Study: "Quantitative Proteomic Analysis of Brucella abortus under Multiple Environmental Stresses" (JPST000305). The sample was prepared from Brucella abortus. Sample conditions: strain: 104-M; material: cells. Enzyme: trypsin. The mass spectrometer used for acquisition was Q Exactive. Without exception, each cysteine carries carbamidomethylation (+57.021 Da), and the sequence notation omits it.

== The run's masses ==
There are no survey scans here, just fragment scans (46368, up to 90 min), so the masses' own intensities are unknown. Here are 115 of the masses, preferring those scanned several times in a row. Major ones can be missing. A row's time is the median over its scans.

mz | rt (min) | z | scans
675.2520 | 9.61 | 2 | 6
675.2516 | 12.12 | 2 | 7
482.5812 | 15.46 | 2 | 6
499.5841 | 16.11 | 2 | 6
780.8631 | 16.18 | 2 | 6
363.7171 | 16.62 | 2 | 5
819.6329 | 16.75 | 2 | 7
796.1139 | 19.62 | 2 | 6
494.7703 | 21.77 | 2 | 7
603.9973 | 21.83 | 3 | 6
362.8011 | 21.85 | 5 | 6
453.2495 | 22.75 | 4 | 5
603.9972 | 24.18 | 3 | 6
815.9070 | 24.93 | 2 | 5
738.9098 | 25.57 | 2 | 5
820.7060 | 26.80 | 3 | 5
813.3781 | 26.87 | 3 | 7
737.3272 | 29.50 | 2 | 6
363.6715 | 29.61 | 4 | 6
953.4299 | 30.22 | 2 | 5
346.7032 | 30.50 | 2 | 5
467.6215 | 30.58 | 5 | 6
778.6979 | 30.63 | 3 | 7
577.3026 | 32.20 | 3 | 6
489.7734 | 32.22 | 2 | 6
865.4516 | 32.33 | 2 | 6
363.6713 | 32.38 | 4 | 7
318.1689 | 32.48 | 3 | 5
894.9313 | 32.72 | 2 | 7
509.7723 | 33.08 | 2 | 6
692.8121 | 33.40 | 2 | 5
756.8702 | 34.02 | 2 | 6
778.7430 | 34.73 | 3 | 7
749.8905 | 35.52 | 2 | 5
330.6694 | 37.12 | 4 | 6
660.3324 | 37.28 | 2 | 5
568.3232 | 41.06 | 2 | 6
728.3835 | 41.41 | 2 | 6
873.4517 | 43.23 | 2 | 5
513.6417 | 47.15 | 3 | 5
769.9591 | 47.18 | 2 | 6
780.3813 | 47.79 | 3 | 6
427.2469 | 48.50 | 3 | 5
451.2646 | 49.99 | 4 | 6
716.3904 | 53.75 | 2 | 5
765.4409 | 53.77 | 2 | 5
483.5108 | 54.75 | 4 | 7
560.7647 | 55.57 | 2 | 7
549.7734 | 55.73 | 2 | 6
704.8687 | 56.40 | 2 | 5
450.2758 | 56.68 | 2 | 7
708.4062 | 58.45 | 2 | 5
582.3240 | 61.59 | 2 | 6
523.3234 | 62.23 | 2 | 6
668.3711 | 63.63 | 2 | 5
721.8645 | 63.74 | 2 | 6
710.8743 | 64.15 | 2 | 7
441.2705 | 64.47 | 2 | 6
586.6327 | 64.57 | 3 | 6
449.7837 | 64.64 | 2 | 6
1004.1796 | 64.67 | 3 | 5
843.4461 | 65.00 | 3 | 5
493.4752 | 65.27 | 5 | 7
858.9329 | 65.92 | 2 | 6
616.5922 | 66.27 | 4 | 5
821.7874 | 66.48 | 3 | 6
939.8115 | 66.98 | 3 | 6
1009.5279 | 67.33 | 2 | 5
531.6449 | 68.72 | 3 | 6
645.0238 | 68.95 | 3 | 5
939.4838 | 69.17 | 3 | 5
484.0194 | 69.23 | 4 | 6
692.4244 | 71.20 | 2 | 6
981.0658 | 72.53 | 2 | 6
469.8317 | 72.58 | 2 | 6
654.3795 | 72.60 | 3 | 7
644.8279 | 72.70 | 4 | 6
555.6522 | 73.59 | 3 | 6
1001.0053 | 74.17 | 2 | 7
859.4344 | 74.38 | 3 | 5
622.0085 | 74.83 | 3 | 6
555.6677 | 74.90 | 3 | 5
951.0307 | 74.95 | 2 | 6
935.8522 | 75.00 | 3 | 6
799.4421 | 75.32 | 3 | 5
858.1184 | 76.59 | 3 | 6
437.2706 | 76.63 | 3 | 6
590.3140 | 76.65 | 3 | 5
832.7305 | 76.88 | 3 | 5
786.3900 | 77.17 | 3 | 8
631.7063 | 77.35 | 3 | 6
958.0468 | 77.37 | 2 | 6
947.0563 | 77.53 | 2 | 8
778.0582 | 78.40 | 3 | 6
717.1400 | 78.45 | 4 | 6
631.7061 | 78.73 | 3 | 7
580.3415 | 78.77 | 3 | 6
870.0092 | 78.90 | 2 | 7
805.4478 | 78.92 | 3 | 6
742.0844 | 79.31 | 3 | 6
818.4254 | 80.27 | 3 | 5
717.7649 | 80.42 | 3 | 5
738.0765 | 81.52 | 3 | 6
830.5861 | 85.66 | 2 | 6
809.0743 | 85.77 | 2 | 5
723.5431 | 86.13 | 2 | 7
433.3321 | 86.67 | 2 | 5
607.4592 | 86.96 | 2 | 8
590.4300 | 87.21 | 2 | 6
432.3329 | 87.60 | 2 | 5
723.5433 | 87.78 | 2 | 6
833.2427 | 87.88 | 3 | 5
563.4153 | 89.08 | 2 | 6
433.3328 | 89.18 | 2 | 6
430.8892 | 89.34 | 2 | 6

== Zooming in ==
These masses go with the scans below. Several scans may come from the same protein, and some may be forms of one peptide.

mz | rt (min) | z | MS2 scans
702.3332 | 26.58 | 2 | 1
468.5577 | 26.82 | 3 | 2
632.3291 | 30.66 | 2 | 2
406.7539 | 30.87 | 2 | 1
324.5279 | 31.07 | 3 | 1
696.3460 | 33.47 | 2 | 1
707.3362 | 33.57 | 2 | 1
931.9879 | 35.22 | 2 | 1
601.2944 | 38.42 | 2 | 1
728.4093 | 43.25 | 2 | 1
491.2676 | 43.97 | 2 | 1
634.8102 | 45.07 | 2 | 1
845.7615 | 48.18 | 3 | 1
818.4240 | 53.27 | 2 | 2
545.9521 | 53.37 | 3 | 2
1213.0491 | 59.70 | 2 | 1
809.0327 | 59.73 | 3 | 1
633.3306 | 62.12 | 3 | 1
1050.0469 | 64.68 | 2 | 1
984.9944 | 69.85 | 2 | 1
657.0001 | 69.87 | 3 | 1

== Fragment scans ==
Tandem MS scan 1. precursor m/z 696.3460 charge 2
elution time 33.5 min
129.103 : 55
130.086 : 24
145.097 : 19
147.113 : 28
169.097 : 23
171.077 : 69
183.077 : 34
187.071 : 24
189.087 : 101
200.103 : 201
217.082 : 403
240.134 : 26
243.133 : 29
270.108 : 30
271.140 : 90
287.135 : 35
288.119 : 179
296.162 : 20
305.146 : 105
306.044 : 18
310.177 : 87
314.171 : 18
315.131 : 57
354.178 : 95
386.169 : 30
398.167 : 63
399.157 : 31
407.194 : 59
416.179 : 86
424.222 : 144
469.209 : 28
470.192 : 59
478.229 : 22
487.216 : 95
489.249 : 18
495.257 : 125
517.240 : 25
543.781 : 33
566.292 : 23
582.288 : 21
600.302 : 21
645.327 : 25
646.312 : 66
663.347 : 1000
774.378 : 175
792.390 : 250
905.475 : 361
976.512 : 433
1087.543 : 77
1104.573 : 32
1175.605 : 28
What each peak is:
* 129.103 = y1-18
* 130.086 = y1-17
* 147.113 = y1
* 169.097 = internal PA
* 187.071 = internal DA
* 189.087 = a2
* 200.103 = internal AQ
* 217.082 = b2
* 240.134 = internal PAA
* 243.133 = internal LE
* 270.108 = b3-18
* 271.140 = internal AQA
* 288.119 = b3
* 296.162 = internal ALE-18
* 310.177 = y2
* 314.171 = internal ALE
* 315.131 = internal DAQ
* 354.178 = internal PAAN
* 386.169 = internal DAQA
* 398.167 = b4-18
* 407.194 = y3-17
* 416.179 = b4
* 424.222 = y3
* 469.209 = b5-18
* 470.192 = b5-17
* 478.229 = y4-17
* 487.216 = b5
* 495.257 = y4
* 517.240 = internal PAANY
* 543.781 = y10-18^2
* 566.292 = y5
* 582.288 = b6-18
* 600.302 = b6
* 663.347 = y6
* 774.378 = y7-18
* 792.390 = y7
* 905.475 = y8
* 976.512 = y9
* 1087.543 = y10-17
* 1104.573 = y10
* 1175.605 = y11
Peptide: TDAQALEPAANYK
Assignment confidence: firm, 99%
Protein: Electron transfer flavoprotein-ubiquinone oxidoreductase (BruAb1_0640, Q57EB9)

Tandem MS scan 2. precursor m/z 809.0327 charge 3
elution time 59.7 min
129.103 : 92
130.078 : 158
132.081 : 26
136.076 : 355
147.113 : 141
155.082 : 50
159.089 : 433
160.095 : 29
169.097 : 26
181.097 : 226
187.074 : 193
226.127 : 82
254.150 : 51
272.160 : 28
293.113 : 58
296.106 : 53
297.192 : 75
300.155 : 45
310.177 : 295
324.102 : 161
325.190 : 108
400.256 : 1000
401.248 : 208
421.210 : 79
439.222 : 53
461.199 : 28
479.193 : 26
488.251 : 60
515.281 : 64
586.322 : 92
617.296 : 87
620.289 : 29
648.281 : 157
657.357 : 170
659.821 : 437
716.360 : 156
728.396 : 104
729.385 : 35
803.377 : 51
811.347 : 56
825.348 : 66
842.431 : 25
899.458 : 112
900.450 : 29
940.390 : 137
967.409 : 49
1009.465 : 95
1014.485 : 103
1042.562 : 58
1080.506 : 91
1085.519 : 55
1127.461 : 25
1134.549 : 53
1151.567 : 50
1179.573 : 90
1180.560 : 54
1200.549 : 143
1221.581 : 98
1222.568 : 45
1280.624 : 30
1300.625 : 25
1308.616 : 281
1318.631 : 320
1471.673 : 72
What each peak is:
* 129.103 = y1-18
* 136.076 = Imm-Y
* 147.113 = y1
* 155.082 = internal PG
* 159.089 = Imm-W
* 169.097 = internal PA
* 254.150 = internal PGV
* 293.113 = internal YE
* 296.106 = a2
* 324.102 = b2
* 325.190 = internal PAGV
* 400.256 = y4
* 479.193 = internal YEW
* 488.251 = internal PAGVY
* 515.281 = y5
* 586.322 = y6
* 617.296 = internal PAGVYE
* 620.289 = a6
* 648.281 = b6
* 657.357 = y7
* 728.396 = y8
* 811.347 = b7
* 842.431 = y9
* 899.458 = y10
* 940.390 = b8
* 1014.485 = y11
* 1085.519 = y12
* 1200.549 = y13
Peptide: YCPAGVYEWVDADGNAAADPGVK
Assignment confidence: firm, 99%
Protein: Electron transfer flavoprotein-ubiquinone oxidoreductase (BruAb1_0640, Q57EB9)

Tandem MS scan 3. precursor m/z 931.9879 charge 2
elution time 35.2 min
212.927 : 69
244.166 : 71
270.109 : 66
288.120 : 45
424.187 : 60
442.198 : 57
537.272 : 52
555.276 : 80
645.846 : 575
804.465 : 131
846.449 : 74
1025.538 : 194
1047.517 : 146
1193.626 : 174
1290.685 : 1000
What each peak is:
* 244.166 = y2
* 270.109 = b3-18
* 288.120 = b3
* 555.276 = b6-18
* 645.846 = y14^2
* 1025.538 = y11
* 1193.626 = y13
* 1290.685 = y14
Peptide: GETITAPPAPAAAQNASAPK
Assignment confidence: good, 90%
Protein: Dehydrogenase complex, E2 component, dihydrolipoamide acetyltransferase (BruAb2_1023, F8WJQ8)

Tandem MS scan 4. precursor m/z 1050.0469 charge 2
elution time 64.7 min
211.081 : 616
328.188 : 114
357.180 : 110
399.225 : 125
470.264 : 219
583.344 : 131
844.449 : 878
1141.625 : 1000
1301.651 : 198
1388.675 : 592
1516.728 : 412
What each peak is:
* 328.188 = b3
* 399.225 = b4
* 470.264 = b5
* 583.344 = b6
* 844.449 = y8
* 1141.625 = y11
* 1301.651 = y12
* 1388.675 = y13
* 1516.728 = y14
Peptide: DVIAALQSCPSIPETIAASR
Assignment confidence: good, 90%
Protein: Dehydrogenase complex, E2 component, dihydrolipoamide acetyltransferase (BruAb2_1023, F8WJQ8)

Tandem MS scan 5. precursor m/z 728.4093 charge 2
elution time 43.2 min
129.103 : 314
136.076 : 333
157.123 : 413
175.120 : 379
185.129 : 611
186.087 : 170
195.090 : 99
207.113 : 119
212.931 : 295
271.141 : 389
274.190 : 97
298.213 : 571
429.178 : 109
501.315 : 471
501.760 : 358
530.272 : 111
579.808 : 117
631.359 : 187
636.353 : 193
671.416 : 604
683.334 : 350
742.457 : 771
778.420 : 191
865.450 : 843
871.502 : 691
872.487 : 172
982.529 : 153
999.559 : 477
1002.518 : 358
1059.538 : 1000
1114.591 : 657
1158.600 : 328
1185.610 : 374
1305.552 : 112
What each peak is:
* 175.120 = y1
* 185.129 = b2
* 195.090 = internal GH
* 298.213 = b3
* 501.760 = y10^2
* 530.272 = y11^2
* 579.808 = y12^2
* 631.359 = y7
* 636.353 = y13^2
* 778.420 = y8
* 865.450 = y9
* 1002.518 = y10
* 1059.538 = y11
* 1158.600 = y12
Peptide: AILVGHSFGAAVSAR
Assignment confidence: firm, 99%
Protein: Dehydrogenase complex, E2 component, dihydrolipoamide acetyltransferase (BruAb2_1023, F8WJQ8)

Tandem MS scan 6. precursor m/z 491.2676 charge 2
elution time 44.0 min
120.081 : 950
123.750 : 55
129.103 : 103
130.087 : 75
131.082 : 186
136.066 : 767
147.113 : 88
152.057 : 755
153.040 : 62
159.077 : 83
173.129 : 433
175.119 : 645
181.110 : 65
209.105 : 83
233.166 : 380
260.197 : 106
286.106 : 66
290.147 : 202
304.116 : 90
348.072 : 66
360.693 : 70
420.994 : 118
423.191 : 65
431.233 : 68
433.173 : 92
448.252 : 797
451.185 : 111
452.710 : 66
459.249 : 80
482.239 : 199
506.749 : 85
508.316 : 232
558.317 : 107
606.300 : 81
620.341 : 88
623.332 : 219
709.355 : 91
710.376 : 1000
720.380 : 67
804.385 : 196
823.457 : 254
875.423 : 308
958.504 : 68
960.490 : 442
What each peak is:
* 120.081 = Imm-F
* 129.103 = y1-18
* 130.087 = y1-17
* 131.082 = a2
* 147.113 = y1
* 159.077 = b2
* 260.197 = y2
* 286.106 = internal SDT-18
* 304.116 = internal SDT
* 451.185 = internal SDTF
* 508.316 = y4
* 710.376 = y6
* 823.457 = y7
Peptide: ASISDTFIK
Assignment confidence: firm, 99%
Protein: Dehydrogenase complex, E2 component, dihydrolipoamide acetyltransferase (BruAb2_1023, F8WJQ8)
Apparently also in the isolation window: FLAGAHAMDVHFR, 3+, precursor 491.25. Ions: y1 175.119, y3 459.249, y4 558.317, y6 804.385, y7 875.423

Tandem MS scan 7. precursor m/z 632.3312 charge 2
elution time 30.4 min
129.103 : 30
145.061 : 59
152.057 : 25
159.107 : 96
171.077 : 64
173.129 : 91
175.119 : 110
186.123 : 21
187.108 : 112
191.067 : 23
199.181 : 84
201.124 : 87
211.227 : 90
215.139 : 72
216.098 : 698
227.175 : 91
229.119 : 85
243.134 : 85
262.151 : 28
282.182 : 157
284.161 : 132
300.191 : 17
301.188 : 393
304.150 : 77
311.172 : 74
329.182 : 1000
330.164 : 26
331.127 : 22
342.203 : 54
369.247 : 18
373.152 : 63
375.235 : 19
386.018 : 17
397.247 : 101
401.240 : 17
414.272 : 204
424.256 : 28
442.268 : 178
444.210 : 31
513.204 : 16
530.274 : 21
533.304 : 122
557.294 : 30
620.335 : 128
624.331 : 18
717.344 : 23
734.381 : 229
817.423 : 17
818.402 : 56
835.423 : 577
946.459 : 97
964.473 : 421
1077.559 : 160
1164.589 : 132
What each peak is:
* 175.119 = y1
* 187.108 = b2
* 262.151 = y2
* 282.182 = b3-18
* 300.191 = b3
* 330.164 = internal SLE
* 375.235 = y3
* 533.304 = y5
* 620.335 = y6
* 734.381 = y7
* 817.423 = y8-18
* 818.402 = y8-17
* 835.423 = y8
* 946.459 = y9-18
* 964.473 = y9
* 1077.559 = y10
* 1164.589 = y11
Peptide: VSLETNSGTISR
Assignment confidence: firm, 99%
Protein: Dehydrogenase complex, E2 component, dihydrolipoamide acetyltransferase (BruAb2_1023, F8WJQ8)

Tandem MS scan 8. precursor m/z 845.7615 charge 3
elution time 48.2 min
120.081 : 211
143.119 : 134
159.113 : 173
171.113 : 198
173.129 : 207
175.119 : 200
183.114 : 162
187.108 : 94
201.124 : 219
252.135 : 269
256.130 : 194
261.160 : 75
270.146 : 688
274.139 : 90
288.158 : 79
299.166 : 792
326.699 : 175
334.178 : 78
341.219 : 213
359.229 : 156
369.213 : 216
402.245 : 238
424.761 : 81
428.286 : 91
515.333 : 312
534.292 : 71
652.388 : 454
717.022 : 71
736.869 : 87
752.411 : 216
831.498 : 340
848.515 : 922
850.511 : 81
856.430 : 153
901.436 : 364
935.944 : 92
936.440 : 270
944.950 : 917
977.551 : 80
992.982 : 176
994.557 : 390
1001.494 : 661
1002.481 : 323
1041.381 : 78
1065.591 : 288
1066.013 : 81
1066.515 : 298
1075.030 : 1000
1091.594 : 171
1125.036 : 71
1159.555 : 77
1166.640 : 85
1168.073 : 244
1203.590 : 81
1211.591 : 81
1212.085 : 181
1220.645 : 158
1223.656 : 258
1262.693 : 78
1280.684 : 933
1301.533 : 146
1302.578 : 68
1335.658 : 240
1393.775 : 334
What each peak is:
* 120.081 = Imm-F
* 159.113 = internal SV-28
* 173.129 = a2
* 175.119 = y1
* 183.114 = b2-18
* 187.108 = internal SV
* 201.124 = b2
* 256.130 = internal SSV-18
* 261.160 = internal FL
* 270.146 = b3-18
* 274.139 = internal SSV
* 288.158 = b3
* 326.699 = y5^2
* 334.178 = internal SVF
* 341.219 = internal LQV
* 369.213 = b4-18
* 402.245 = y3
* 424.761 = y7^2
* 515.333 = y4
* 534.292 = b5
* 652.388 = y5
* 736.869 = y12^2
* 831.498 = y7-17
* 848.515 = y7
* 901.436 = y15^2
* 935.944 = y16-18^2
* 936.440 = y16-17^2
* 944.950 = y16^2
* 977.551 = y8
* 992.982 = y17-17^2
* 1001.494 = y17^2
* 1066.013 = y18-18^2
* 1066.515 = y18-17^2
* 1075.030 = y18^2
* 1091.594 = y9
* 1159.555 = y20-17^2
* 1168.073 = y20^2
* 1211.591 = y21^2
* 1212.085 = y21^2 M+1
* 1220.645 = y10
* 1335.658 = y11
Peptide: LSSVFLSNTNHDENEPVHLQVR
Assignment confidence: firm, 99%
Protein: Electron transfer flavoprotein-ubiquinone oxidoreductase (BruAb1_0640, Q57EB9)
Apparently also in the isolation window: AVQIGGTAYGTTQVVVK, 2+, precursor 846.47. Ions: b2 171.113, y9 994.557, y10 1065.591, y11 1166.640, y13 1280.684, y14 1393.775

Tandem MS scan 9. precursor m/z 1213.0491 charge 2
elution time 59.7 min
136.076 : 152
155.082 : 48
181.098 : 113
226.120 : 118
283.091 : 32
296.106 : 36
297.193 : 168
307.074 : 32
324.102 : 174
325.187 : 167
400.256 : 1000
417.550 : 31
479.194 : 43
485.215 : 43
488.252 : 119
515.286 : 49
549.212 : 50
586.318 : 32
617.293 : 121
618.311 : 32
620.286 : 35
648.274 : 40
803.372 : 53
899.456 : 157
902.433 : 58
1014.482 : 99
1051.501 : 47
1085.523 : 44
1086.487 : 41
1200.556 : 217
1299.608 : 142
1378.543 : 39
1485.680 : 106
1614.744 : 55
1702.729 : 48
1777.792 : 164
Same neutral mass as scan 2, at another charge and at about the same time. The peaks in common include scan 2's b6, y4, y5, y6, y10, y11, y12 and y13.
What each peak is:
* 136.076 = Imm-Y
* 155.082 = internal PG
* 226.120 = internal PAG
* 296.106 = a2
* 324.102 = b2
* 325.187 = internal PAGV
* 400.256 = y4
* 479.194 = internal YEW
* 488.252 = internal PAGVY
* 515.286 = y5
* 549.212 = b5
* 586.318 = y6
* 617.293 = internal PAGVYE
* 620.286 = a6
* 648.274 = b6
* 899.456 = y10
* 1014.482 = y11
* 1051.501 = y21^2
* 1085.523 = y12
* 1200.556 = y13
* 1299.608 = y14
* 1485.680 = y15
* 1614.744 = y16
* 1777.792 = y17
Peptide: YCPAGVYEWVDADGNAAADPGVK
Assignment confidence: firm, 99%
Protein: Electron transfer flavoprotein-ubiquinone oxidoreductase (BruAb1_0640, Q57EB9)

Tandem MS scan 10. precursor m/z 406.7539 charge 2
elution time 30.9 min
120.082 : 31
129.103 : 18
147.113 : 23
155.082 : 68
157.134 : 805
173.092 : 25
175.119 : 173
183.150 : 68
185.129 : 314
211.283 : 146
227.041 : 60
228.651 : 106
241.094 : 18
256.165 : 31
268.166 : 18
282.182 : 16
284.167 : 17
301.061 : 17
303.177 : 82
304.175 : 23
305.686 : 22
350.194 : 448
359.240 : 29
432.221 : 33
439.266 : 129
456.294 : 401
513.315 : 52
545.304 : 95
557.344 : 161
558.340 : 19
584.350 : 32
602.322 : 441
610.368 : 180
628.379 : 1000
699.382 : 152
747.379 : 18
What each peak is:
* 155.082 = internal AT-18
* 157.134 = a2
* 173.092 = internal AT
* 175.119 = y1
* 185.129 = b2
* 228.651 = y4^2
* 256.165 = b3
* 282.182 = internal PLA
* 305.686 = y6-18^2
* 359.240 = y3
* 439.266 = y4-17
* 456.294 = y4
* 557.344 = y5
* 610.368 = y6-18
* 628.379 = y6
Peptide: AIATPLAR
Assignment confidence: firm, 99%
Protein: Dehydrogenase complex, E2 component, dihydrolipoamide acetyltransferase (BruAb2_1023, F8WJQ8)

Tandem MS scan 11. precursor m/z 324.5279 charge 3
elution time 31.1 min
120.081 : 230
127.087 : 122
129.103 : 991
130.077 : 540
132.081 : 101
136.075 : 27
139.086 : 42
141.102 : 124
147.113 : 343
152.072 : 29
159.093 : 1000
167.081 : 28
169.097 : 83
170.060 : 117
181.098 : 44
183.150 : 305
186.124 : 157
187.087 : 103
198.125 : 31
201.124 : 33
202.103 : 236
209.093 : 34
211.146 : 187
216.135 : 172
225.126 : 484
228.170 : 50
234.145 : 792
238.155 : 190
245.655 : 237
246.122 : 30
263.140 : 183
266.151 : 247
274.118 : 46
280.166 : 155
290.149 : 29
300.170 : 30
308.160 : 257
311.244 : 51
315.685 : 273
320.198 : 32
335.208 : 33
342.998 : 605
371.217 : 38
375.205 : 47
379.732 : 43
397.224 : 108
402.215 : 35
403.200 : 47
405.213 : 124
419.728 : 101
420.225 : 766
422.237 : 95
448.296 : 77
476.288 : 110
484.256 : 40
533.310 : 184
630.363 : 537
What each peak is:
* 129.103 = y1-18
* 147.113 = y1
* 159.093 = Imm-W
* 183.150 = internal PL-28
* 186.124 = a2
* 202.103 = y3-17^2
* 211.146 = internal PL
* 216.135 = y2-18
* 228.170 = internal VK
* 234.145 = y2
* 274.118 = internal WS
* 300.170 = internal LW
* 315.685 = y5^2
* 371.217 = y6-17^2
* 379.732 = y6^2
* 397.224 = internal PLW
* 402.215 = y3-18
* 403.200 = y3-17
* 420.225 = y3
* 422.237 = b4-17
* 484.256 = internal PLWS
* 533.310 = y4
* 630.363 = y5
Peptide: NVKPLWSK
Assignment confidence: firm, 99%
Protein: Electron transfer flavoprotein-ubiquinone oxidoreductase (BruAb1_0640, Q57EB9)

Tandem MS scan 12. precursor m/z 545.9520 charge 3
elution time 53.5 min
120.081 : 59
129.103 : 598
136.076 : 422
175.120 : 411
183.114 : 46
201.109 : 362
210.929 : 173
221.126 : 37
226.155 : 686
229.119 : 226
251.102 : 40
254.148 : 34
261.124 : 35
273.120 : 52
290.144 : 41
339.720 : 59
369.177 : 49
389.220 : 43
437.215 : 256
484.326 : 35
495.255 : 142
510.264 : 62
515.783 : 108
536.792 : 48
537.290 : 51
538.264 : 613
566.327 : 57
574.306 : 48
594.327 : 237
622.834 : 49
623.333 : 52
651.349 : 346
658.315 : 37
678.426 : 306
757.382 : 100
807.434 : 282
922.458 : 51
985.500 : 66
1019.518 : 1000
What each peak is:
* 120.081 = Imm-F
* 136.076 = Imm-Y
* 175.120 = y1
* 226.155 = internal PK
* 229.119 = b2
* 261.124 = y4-17^2
* 273.120 = y2-17
* 290.144 = y2
* 369.177 = internal PDGV
* 389.220 = internal YPK
* 437.215 = y3
* 495.255 = internal PKPDG
* 510.264 = y9^2
* 538.264 = y4
* 574.306 = y10^2
* 594.327 = internal PKPDGV
* 622.834 = y11^2
* 623.333 = y11^2 M+1
* 651.349 = y5
* 807.434 = y7
* 922.458 = y8
* 985.500 = b9
* 1019.518 = y9
Peptide: IDYPKPDGVLTFDR
Assignment confidence: firm, 99%
Protein: Electron transfer flavoprotein-ubiquinone oxidoreductase (BruAb1_0640, Q57EB9)

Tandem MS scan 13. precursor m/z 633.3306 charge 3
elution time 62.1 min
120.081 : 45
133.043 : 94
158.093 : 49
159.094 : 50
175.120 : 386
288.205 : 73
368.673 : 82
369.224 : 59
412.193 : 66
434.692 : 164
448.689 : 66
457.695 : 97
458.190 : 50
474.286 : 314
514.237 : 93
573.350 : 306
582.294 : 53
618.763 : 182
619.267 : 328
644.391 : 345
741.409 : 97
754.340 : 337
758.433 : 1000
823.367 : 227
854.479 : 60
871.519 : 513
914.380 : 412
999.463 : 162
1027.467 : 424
What each peak is:
* 133.043 = Imm-C(cam)
* 158.093 = y1-17
* 159.094 = Imm-W
* 175.120 = y1
* 288.205 = y2
* 368.673 = b7-18^2
* 448.689 = b8-18^2
* 457.695 = b8^2
* 474.286 = y3
* 514.237 = b9^2
* 573.350 = y4
* 582.294 = b5
* 644.391 = y5
* 741.409 = y6-17
* 758.433 = y6
* 871.519 = y7
* 914.380 = b8
* 1027.467 = b9
Peptide: QARPEGDCLLNAVWLR
Assignment confidence: firm, 99%
Protein: Dehydrogenase complex, E2 component, dihydrolipoamide acetyltransferase (BruAb2_1023, F8WJQ8)

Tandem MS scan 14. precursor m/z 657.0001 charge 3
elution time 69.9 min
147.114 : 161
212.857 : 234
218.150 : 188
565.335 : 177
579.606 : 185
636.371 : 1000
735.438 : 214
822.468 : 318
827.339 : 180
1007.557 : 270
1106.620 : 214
What each peak is:
* 147.114 = y1
* 218.150 = y2
* 565.335 = y5
* 636.371 = y6
* 735.438 = y7
* 822.468 = y8
* 1007.557 = y10
* 1106.620 = y11
Peptide: SSTTDEIEVGQSVASLFAK
Assignment confidence: good, 90%
Protein: Dehydrogenase complex, E2 component, dihydrolipoamide acetyltransferase (BruAb2_1023, F8WJQ8)

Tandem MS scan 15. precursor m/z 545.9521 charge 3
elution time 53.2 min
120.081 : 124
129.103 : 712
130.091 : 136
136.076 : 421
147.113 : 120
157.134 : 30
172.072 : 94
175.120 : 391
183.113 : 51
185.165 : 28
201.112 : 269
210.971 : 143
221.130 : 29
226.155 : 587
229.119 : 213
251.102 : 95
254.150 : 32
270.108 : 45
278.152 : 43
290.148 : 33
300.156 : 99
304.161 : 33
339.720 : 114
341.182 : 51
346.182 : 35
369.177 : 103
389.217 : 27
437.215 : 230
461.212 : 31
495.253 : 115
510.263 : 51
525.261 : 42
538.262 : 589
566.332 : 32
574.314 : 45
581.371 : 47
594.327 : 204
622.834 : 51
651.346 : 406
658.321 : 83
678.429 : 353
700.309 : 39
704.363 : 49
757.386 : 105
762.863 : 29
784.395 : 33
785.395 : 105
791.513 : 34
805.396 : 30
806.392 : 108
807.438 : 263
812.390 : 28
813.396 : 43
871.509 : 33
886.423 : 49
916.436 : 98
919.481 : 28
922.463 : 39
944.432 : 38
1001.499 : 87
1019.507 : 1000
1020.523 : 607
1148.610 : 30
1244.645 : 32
Same precursor as scan 12 and at about the same time. Recurring here: scan 12's y4, y5, y7, y8, y9, y9^2, y10^2 and y11^2.
What each peak is:
* 120.081 = Imm-F
* 136.076 = Imm-Y
* 175.120 = y1
* 226.155 = internal PK
* 229.119 = b2
* 270.108 = internal PDG
* 290.148 = y2
* 341.182 = internal KPD
* 369.177 = internal PDGV
* 389.217 = internal YPK
* 437.215 = y3
* 495.253 = internal PKPDG
* 510.263 = y9^2
* 538.262 = y4
* 574.314 = y10^2
* 594.327 = internal PKPDGV
* 622.834 = y11^2
* 651.346 = y5
* 704.363 = y12^2
* 807.438 = y7
* 812.390 = b7-17
* 886.423 = b8
* 922.463 = y8
* 1001.499 = y9-18
* 1019.507 = y9
Peptide: IDYPKPDGVLTFDR
Assignment confidence: firm, 99%
Protein: Electron transfer flavoprotein-ubiquinone oxidoreductase (BruAb1_0640, Q57EB9)

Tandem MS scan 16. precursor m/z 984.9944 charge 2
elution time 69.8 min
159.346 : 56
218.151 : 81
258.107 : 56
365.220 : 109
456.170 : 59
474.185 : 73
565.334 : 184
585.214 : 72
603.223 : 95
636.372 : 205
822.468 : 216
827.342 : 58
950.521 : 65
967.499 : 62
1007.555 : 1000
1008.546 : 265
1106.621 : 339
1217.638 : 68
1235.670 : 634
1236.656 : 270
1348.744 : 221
Same neutral mass as scan 14, at another charge and at about the same time. The peaks in common include scan 14's y2, y5, y6, y8, y10 and y11.
What each peak is:
* 218.151 = y2
* 258.107 = b3-18
* 365.220 = y3
* 474.185 = b5-18
* 565.334 = y5
* 603.223 = b6-18
* 636.372 = y6
* 822.468 = y8
* 950.521 = y9
* 1007.555 = y10
* 1106.621 = y11
* 1217.638 = y12-18
* 1235.670 = y12
* 1348.744 = y13
Peptide: SSTTDEIEVGQSVASLFAK
Assignment confidence: firm, 99%
Protein: Dehydrogenase complex, E2 component, dihydrolipoamide acetyltransferase (BruAb2_1023, F8WJQ8)

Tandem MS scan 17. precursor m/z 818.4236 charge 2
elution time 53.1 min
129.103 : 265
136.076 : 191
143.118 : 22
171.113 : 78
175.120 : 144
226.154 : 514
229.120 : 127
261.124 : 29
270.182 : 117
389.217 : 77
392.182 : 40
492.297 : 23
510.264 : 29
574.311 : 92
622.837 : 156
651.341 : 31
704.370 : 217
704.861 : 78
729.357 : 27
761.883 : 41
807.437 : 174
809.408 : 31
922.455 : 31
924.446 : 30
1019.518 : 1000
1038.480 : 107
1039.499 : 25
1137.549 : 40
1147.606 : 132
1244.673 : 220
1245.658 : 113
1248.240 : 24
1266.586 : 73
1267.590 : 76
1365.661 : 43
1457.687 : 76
Same neutral mass as scan 12, in a different charge state and at about the same time. The peaks in common include that scan's y1, y5, y7, y8, y9, y9^2, y10^2 and y11^2.
What each peak is:
* 136.076 = Imm-Y
* 175.120 = y1
* 226.154 = internal PK
* 229.120 = b2
* 261.124 = internal YP
* 270.182 = internal GVL
* 389.217 = internal YPK
* 392.182 = b3
* 510.264 = y9^2
* 574.311 = y10^2
* 622.837 = y11^2
* 651.341 = y5
* 704.370 = y12^2
* 761.883 = y13^2
* 807.437 = y7
* 809.408 = p-18^2
* 922.455 = y8
* 1019.518 = y9
* 1147.606 = y10
* 1244.673 = y11
Peptide: IDYPKPDGVLTFDR
Assignment confidence: firm, 99%
Protein: Electron transfer flavoprotein-ubiquinone oxidoreductase (BruAb1_0640, Q57EB9)

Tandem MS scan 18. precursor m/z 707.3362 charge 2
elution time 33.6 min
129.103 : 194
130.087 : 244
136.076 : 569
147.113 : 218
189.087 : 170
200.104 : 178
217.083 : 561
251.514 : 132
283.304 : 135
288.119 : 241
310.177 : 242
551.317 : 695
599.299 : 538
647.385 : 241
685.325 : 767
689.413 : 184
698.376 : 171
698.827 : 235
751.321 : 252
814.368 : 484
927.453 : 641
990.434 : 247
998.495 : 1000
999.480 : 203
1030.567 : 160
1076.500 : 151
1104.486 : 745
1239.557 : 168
Relative to scan 1, the neutral mass is about 21.98 Da heavier. Recurring here: that scan's b2, b3, y1 and y2. Moved by the same mass: scan 1's y7 to 814.368, y8 to 927.453, y9 to 998.495.
What each peak is:
* 129.103 = y1-18
* 130.087 = y1-17
* 136.076 = Imm-Y
* 147.113 = y1
* 189.087 = a2
* 200.104 = internal AQ
* 217.083 = b2
* 288.119 = b3
* 310.177 = y2
* 599.299 = y11^2
* 698.827 = p-17^2
* 751.321 = b7
* 814.368 = y7
* 927.453 = y8
* 990.434 = b10
* 998.495 = y9
* 1076.500 = a11
* 1104.486 = b11
Peptide: TDAQALEPAANYK with a sodium ion in place of a proton (+21.982 Da); the site is not settled
Assignment confidence: good, 90%
Protein: Electron transfer flavoprotein-ubiquinone oxidoreductase (BruAb1_0640, Q57EB9)

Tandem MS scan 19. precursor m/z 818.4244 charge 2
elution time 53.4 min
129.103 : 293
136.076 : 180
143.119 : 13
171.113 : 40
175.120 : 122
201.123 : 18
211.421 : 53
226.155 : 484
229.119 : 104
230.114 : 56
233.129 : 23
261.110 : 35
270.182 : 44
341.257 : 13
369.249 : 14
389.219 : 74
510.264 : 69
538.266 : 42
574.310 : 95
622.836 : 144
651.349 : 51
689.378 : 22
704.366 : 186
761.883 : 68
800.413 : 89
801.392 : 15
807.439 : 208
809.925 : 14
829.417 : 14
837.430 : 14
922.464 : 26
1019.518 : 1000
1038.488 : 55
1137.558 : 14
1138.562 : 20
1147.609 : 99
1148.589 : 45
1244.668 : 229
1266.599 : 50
The same neutral mass as scan 12, in a different charge state and at about the same time. Shared peaks include that scan's y4, y5, y7, y8, y9, y9^2, y10^2 and y11^2.
What each peak is:
* 136.076 = Imm-Y
* 175.120 = y1
* 201.123 = a2
* 226.155 = internal PK
* 229.119 = b2
* 270.182 = internal GVL
* 389.219 = internal YPK
* 510.264 = y9^2
* 538.266 = y4
* 574.310 = y10^2
* 622.836 = y11^2
* 651.349 = y5
* 704.366 = y12^2
* 761.883 = y13^2
* 807.439 = y7
* 829.417 = b7
* 922.464 = y8
* 1019.518 = y9
* 1147.609 = y10
* 1244.668 = y11
Peptide: IDYPKPDGVLTFDR
Assignment confidence: firm, 99%
Protein: Electron transfer flavoprotein-ubiquinone oxidoreductase (BruAb1_0640, Q57EB9)

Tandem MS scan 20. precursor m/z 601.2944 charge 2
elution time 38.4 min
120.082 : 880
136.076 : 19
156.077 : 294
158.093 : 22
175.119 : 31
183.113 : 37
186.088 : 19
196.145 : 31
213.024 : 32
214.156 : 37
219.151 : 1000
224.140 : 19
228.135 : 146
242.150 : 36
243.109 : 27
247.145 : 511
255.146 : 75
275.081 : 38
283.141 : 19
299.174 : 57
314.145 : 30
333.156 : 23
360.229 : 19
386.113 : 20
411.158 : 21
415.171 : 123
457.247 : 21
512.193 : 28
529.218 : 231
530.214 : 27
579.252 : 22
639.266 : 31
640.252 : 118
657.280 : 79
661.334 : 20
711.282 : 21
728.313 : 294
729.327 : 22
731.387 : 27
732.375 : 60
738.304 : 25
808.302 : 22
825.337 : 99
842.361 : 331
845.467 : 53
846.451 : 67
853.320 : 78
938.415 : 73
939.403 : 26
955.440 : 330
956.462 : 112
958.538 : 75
What each peak is:
* 120.082 = Imm-F
* 156.077 = y1
* 158.093 = internal NA-28
* 186.088 = internal NA
* 219.151 = a2
* 228.135 = internal IN
* 243.109 = internal QN
* 247.145 = b2
* 255.146 = y2
* 275.081 = internal NC
* 299.174 = internal INA
* 314.145 = internal NAQ
* 360.229 = b3
* 415.171 = y3
* 457.247 = b4-17
* 512.193 = y4-17
* 529.218 = y4
* 640.252 = y5-17
* 657.280 = y5
* 711.282 = y6-17
* 728.313 = y6
* 825.337 = y7-17
* 842.361 = y7
* 938.415 = y8-17
* 955.440 = y8
Peptide: FVINAQNCVH
Assignment confidence: firm, 99%
Protein: Electron transfer flavoprotein-ubiquinone oxidoreductase (BruAb1_0640, Q57EB9)

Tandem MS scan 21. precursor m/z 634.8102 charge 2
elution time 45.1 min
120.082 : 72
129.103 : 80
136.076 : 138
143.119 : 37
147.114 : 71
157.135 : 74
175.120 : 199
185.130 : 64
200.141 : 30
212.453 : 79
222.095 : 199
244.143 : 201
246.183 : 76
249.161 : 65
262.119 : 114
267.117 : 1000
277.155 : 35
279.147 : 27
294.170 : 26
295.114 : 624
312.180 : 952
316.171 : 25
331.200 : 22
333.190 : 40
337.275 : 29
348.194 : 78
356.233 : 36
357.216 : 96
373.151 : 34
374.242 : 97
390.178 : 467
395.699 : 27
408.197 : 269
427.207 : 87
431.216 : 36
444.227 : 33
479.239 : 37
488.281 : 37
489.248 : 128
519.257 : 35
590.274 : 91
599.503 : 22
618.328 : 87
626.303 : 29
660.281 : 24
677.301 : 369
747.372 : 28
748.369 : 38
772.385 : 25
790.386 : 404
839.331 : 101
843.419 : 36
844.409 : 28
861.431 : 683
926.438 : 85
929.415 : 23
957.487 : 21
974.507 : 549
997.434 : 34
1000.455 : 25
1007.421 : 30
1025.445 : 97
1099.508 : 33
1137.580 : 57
What each peak is: -
Peptide: no peptide assigned

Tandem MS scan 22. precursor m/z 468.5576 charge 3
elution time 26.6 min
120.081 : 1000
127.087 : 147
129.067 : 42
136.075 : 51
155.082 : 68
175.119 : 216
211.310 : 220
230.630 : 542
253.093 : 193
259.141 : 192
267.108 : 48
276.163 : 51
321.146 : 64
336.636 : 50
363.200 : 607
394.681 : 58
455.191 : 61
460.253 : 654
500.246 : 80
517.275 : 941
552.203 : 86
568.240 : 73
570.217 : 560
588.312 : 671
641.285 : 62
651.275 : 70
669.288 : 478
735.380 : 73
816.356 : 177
What each peak is:
* 120.081 = Imm-F
* 127.087 = internal GP-28
* 129.067 = internal AG
* 155.082 = internal GP
* 175.119 = y1
* 230.630 = y4^2
* 253.093 = internal HD
* 259.141 = y5^2
* 267.108 = internal EH
* 363.200 = y3
* 455.191 = b4
* 460.253 = y4
* 500.246 = y5-17
* 517.275 = y5
* 552.203 = b5-18
* 570.217 = b5
* 588.312 = y6
* 651.275 = b6-18
* 669.288 = b6
* 735.380 = y7
* 816.356 = b7
Peptide: TSEHDVFAGPSTR
Assignment confidence: firm, 99%
Protein: Electron transfer flavoprotein-ubiquinone oxidoreductase (BruAb1_0640, Q57EB9)

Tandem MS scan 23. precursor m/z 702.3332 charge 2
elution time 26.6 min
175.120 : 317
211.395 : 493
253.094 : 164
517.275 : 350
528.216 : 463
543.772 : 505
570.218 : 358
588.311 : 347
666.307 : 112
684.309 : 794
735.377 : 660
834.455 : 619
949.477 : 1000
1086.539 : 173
Same neutral mass as scan 22, at another charge and at about the same time. Shared peaks include scan 22's b5, y1, y5, y6 and y7.
What each peak is:
* 175.120 = y1
* 253.094 = internal HD
* 517.275 = y5
* 543.772 = y10^2
* 570.218 = b5
* 588.311 = y6
* 735.377 = y7
* 834.455 = y8
* 949.477 = y9
* 1086.539 = y10
Peptide: TSEHDVFAGPSTR
Assignment confidence: firm, 99%
Protein: Electron transfer flavoprotein-ubiquinone oxidoreductase (BruAb1_0640, Q57EB9)

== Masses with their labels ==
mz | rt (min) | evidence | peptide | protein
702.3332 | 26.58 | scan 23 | TSEHDVFAGPSTR | Electron transfer flavoprotein-ubiquinone oxidoreductase (Q57EB9)
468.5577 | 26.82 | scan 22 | TSEHDVFAGPSTR | Electron transfer flavoprotein-ubiquinone oxidoreductase (Q57EB9)
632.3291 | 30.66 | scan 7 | VSLETNSGTISR | Dehydrogenase complex, E2 component, dihydrolipoamide acetyltransferase (F8WJQ8)
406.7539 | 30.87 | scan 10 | AIATPLAR | Dehydrogenase complex, E2 component, dihydrolipoamide acetyltransferase (F8WJQ8)
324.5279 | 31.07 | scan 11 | NVKPLWSK | Electron transfer flavoprotein-ubiquinone oxidoreductase (Q57EB9)
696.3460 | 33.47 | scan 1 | TDAQALEPAANYK | Electron transfer flavoprotein-ubiquinone oxidoreductase (Q57EB9)
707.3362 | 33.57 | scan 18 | TDAQALEPAANYK plus a sodium ion in place of a proton (+21.982 Da), site not determined | Electron transfer flavoprotein-ubiquinone oxidoreductase (Q57EB9)
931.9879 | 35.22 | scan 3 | GETITAPPAPAAAQNASAPK | Dehydrogenase complex, E2 component, dihydrolipoamide acetyltransferase (F8WJQ8)
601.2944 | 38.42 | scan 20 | FVINAQNCVH | Electron transfer flavoprotein-ubiquinone oxidoreductase (Q57EB9)
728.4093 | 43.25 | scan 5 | AILVGHSFGAAVSAR | Dehydrogenase complex, E2 component, dihydrolipoamide acetyltransferase (F8WJQ8)
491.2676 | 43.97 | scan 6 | ASISDTFIK | Dehydrogenase complex, E2 component, dihydrolipoamide acetyltransferase (F8WJQ8)
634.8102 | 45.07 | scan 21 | unknown | -
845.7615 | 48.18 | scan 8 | LSSVFLSNTNHDENEPVHLQVR | Electron transfer flavoprotein-ubiquinone oxidoreductase (Q57EB9)
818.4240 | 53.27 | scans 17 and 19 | IDYPKPDGVLTFDR | Electron transfer flavoprotein-ubiquinone oxidoreductase (Q57EB9)
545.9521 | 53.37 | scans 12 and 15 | IDYPKPDGVLTFDR | Electron transfer flavoprotein-ubiquinone oxidoreductase (Q57EB9)
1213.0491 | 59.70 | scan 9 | YCPAGVYEWVDADGNAAADPGVK | Electron transfer flavoprotein-ubiquinone oxidoreductase (Q57EB9)
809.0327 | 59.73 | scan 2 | YCPAGVYEWVDADGNAAADPGVK | Electron transfer flavoprotein-ubiquinone oxidoreductase (Q57EB9)
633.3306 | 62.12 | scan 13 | QARPEGDCLLNAVWLR | Dehydrogenase complex, E2 component, dihydrolipoamide acetyltransferase (F8WJQ8)
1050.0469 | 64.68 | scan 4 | DVIAALQSCPSIPETIAASR | Dehydrogenase complex, E2 component, dihydrolipoamide acetyltransferase (F8WJQ8)
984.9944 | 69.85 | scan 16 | SSTTDEIEVGQSVASLFAK | Dehydrogenase complex, E2 component, dihydrolipoamide acetyltransferase (F8WJQ8)
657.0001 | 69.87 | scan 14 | SSTTDEIEVGQSVASLFAK | Dehydrogenase complex, E2 component, dihydrolipoamide acetyltransferase (F8WJQ8)

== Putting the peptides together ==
- Scans 1, 2, 8, 9, 11, 12, 15, 17, 18, 19, 20, 22 and 23: 7 peptides of Electron transfer flavoprotein-ubiquinone oxidoreductase (BruAb1_0640, Q57EB9). These scans cover residues 390-397, 430-442, 444-479, 486-521 and 525-534 of its 563 residues.
- Scans 3, 4, 5, 6, 7, 10, 13, 14 and 16: 8 peptides of Dehydrogenase complex, E2 component, dihydrolipoamide acetyltransferase (BruAb2_1023, F8WJQ8). These scans cover residues 10-21, 61-99, 115-122, 148-183, 254-268 and 321-329 of its 428 residues.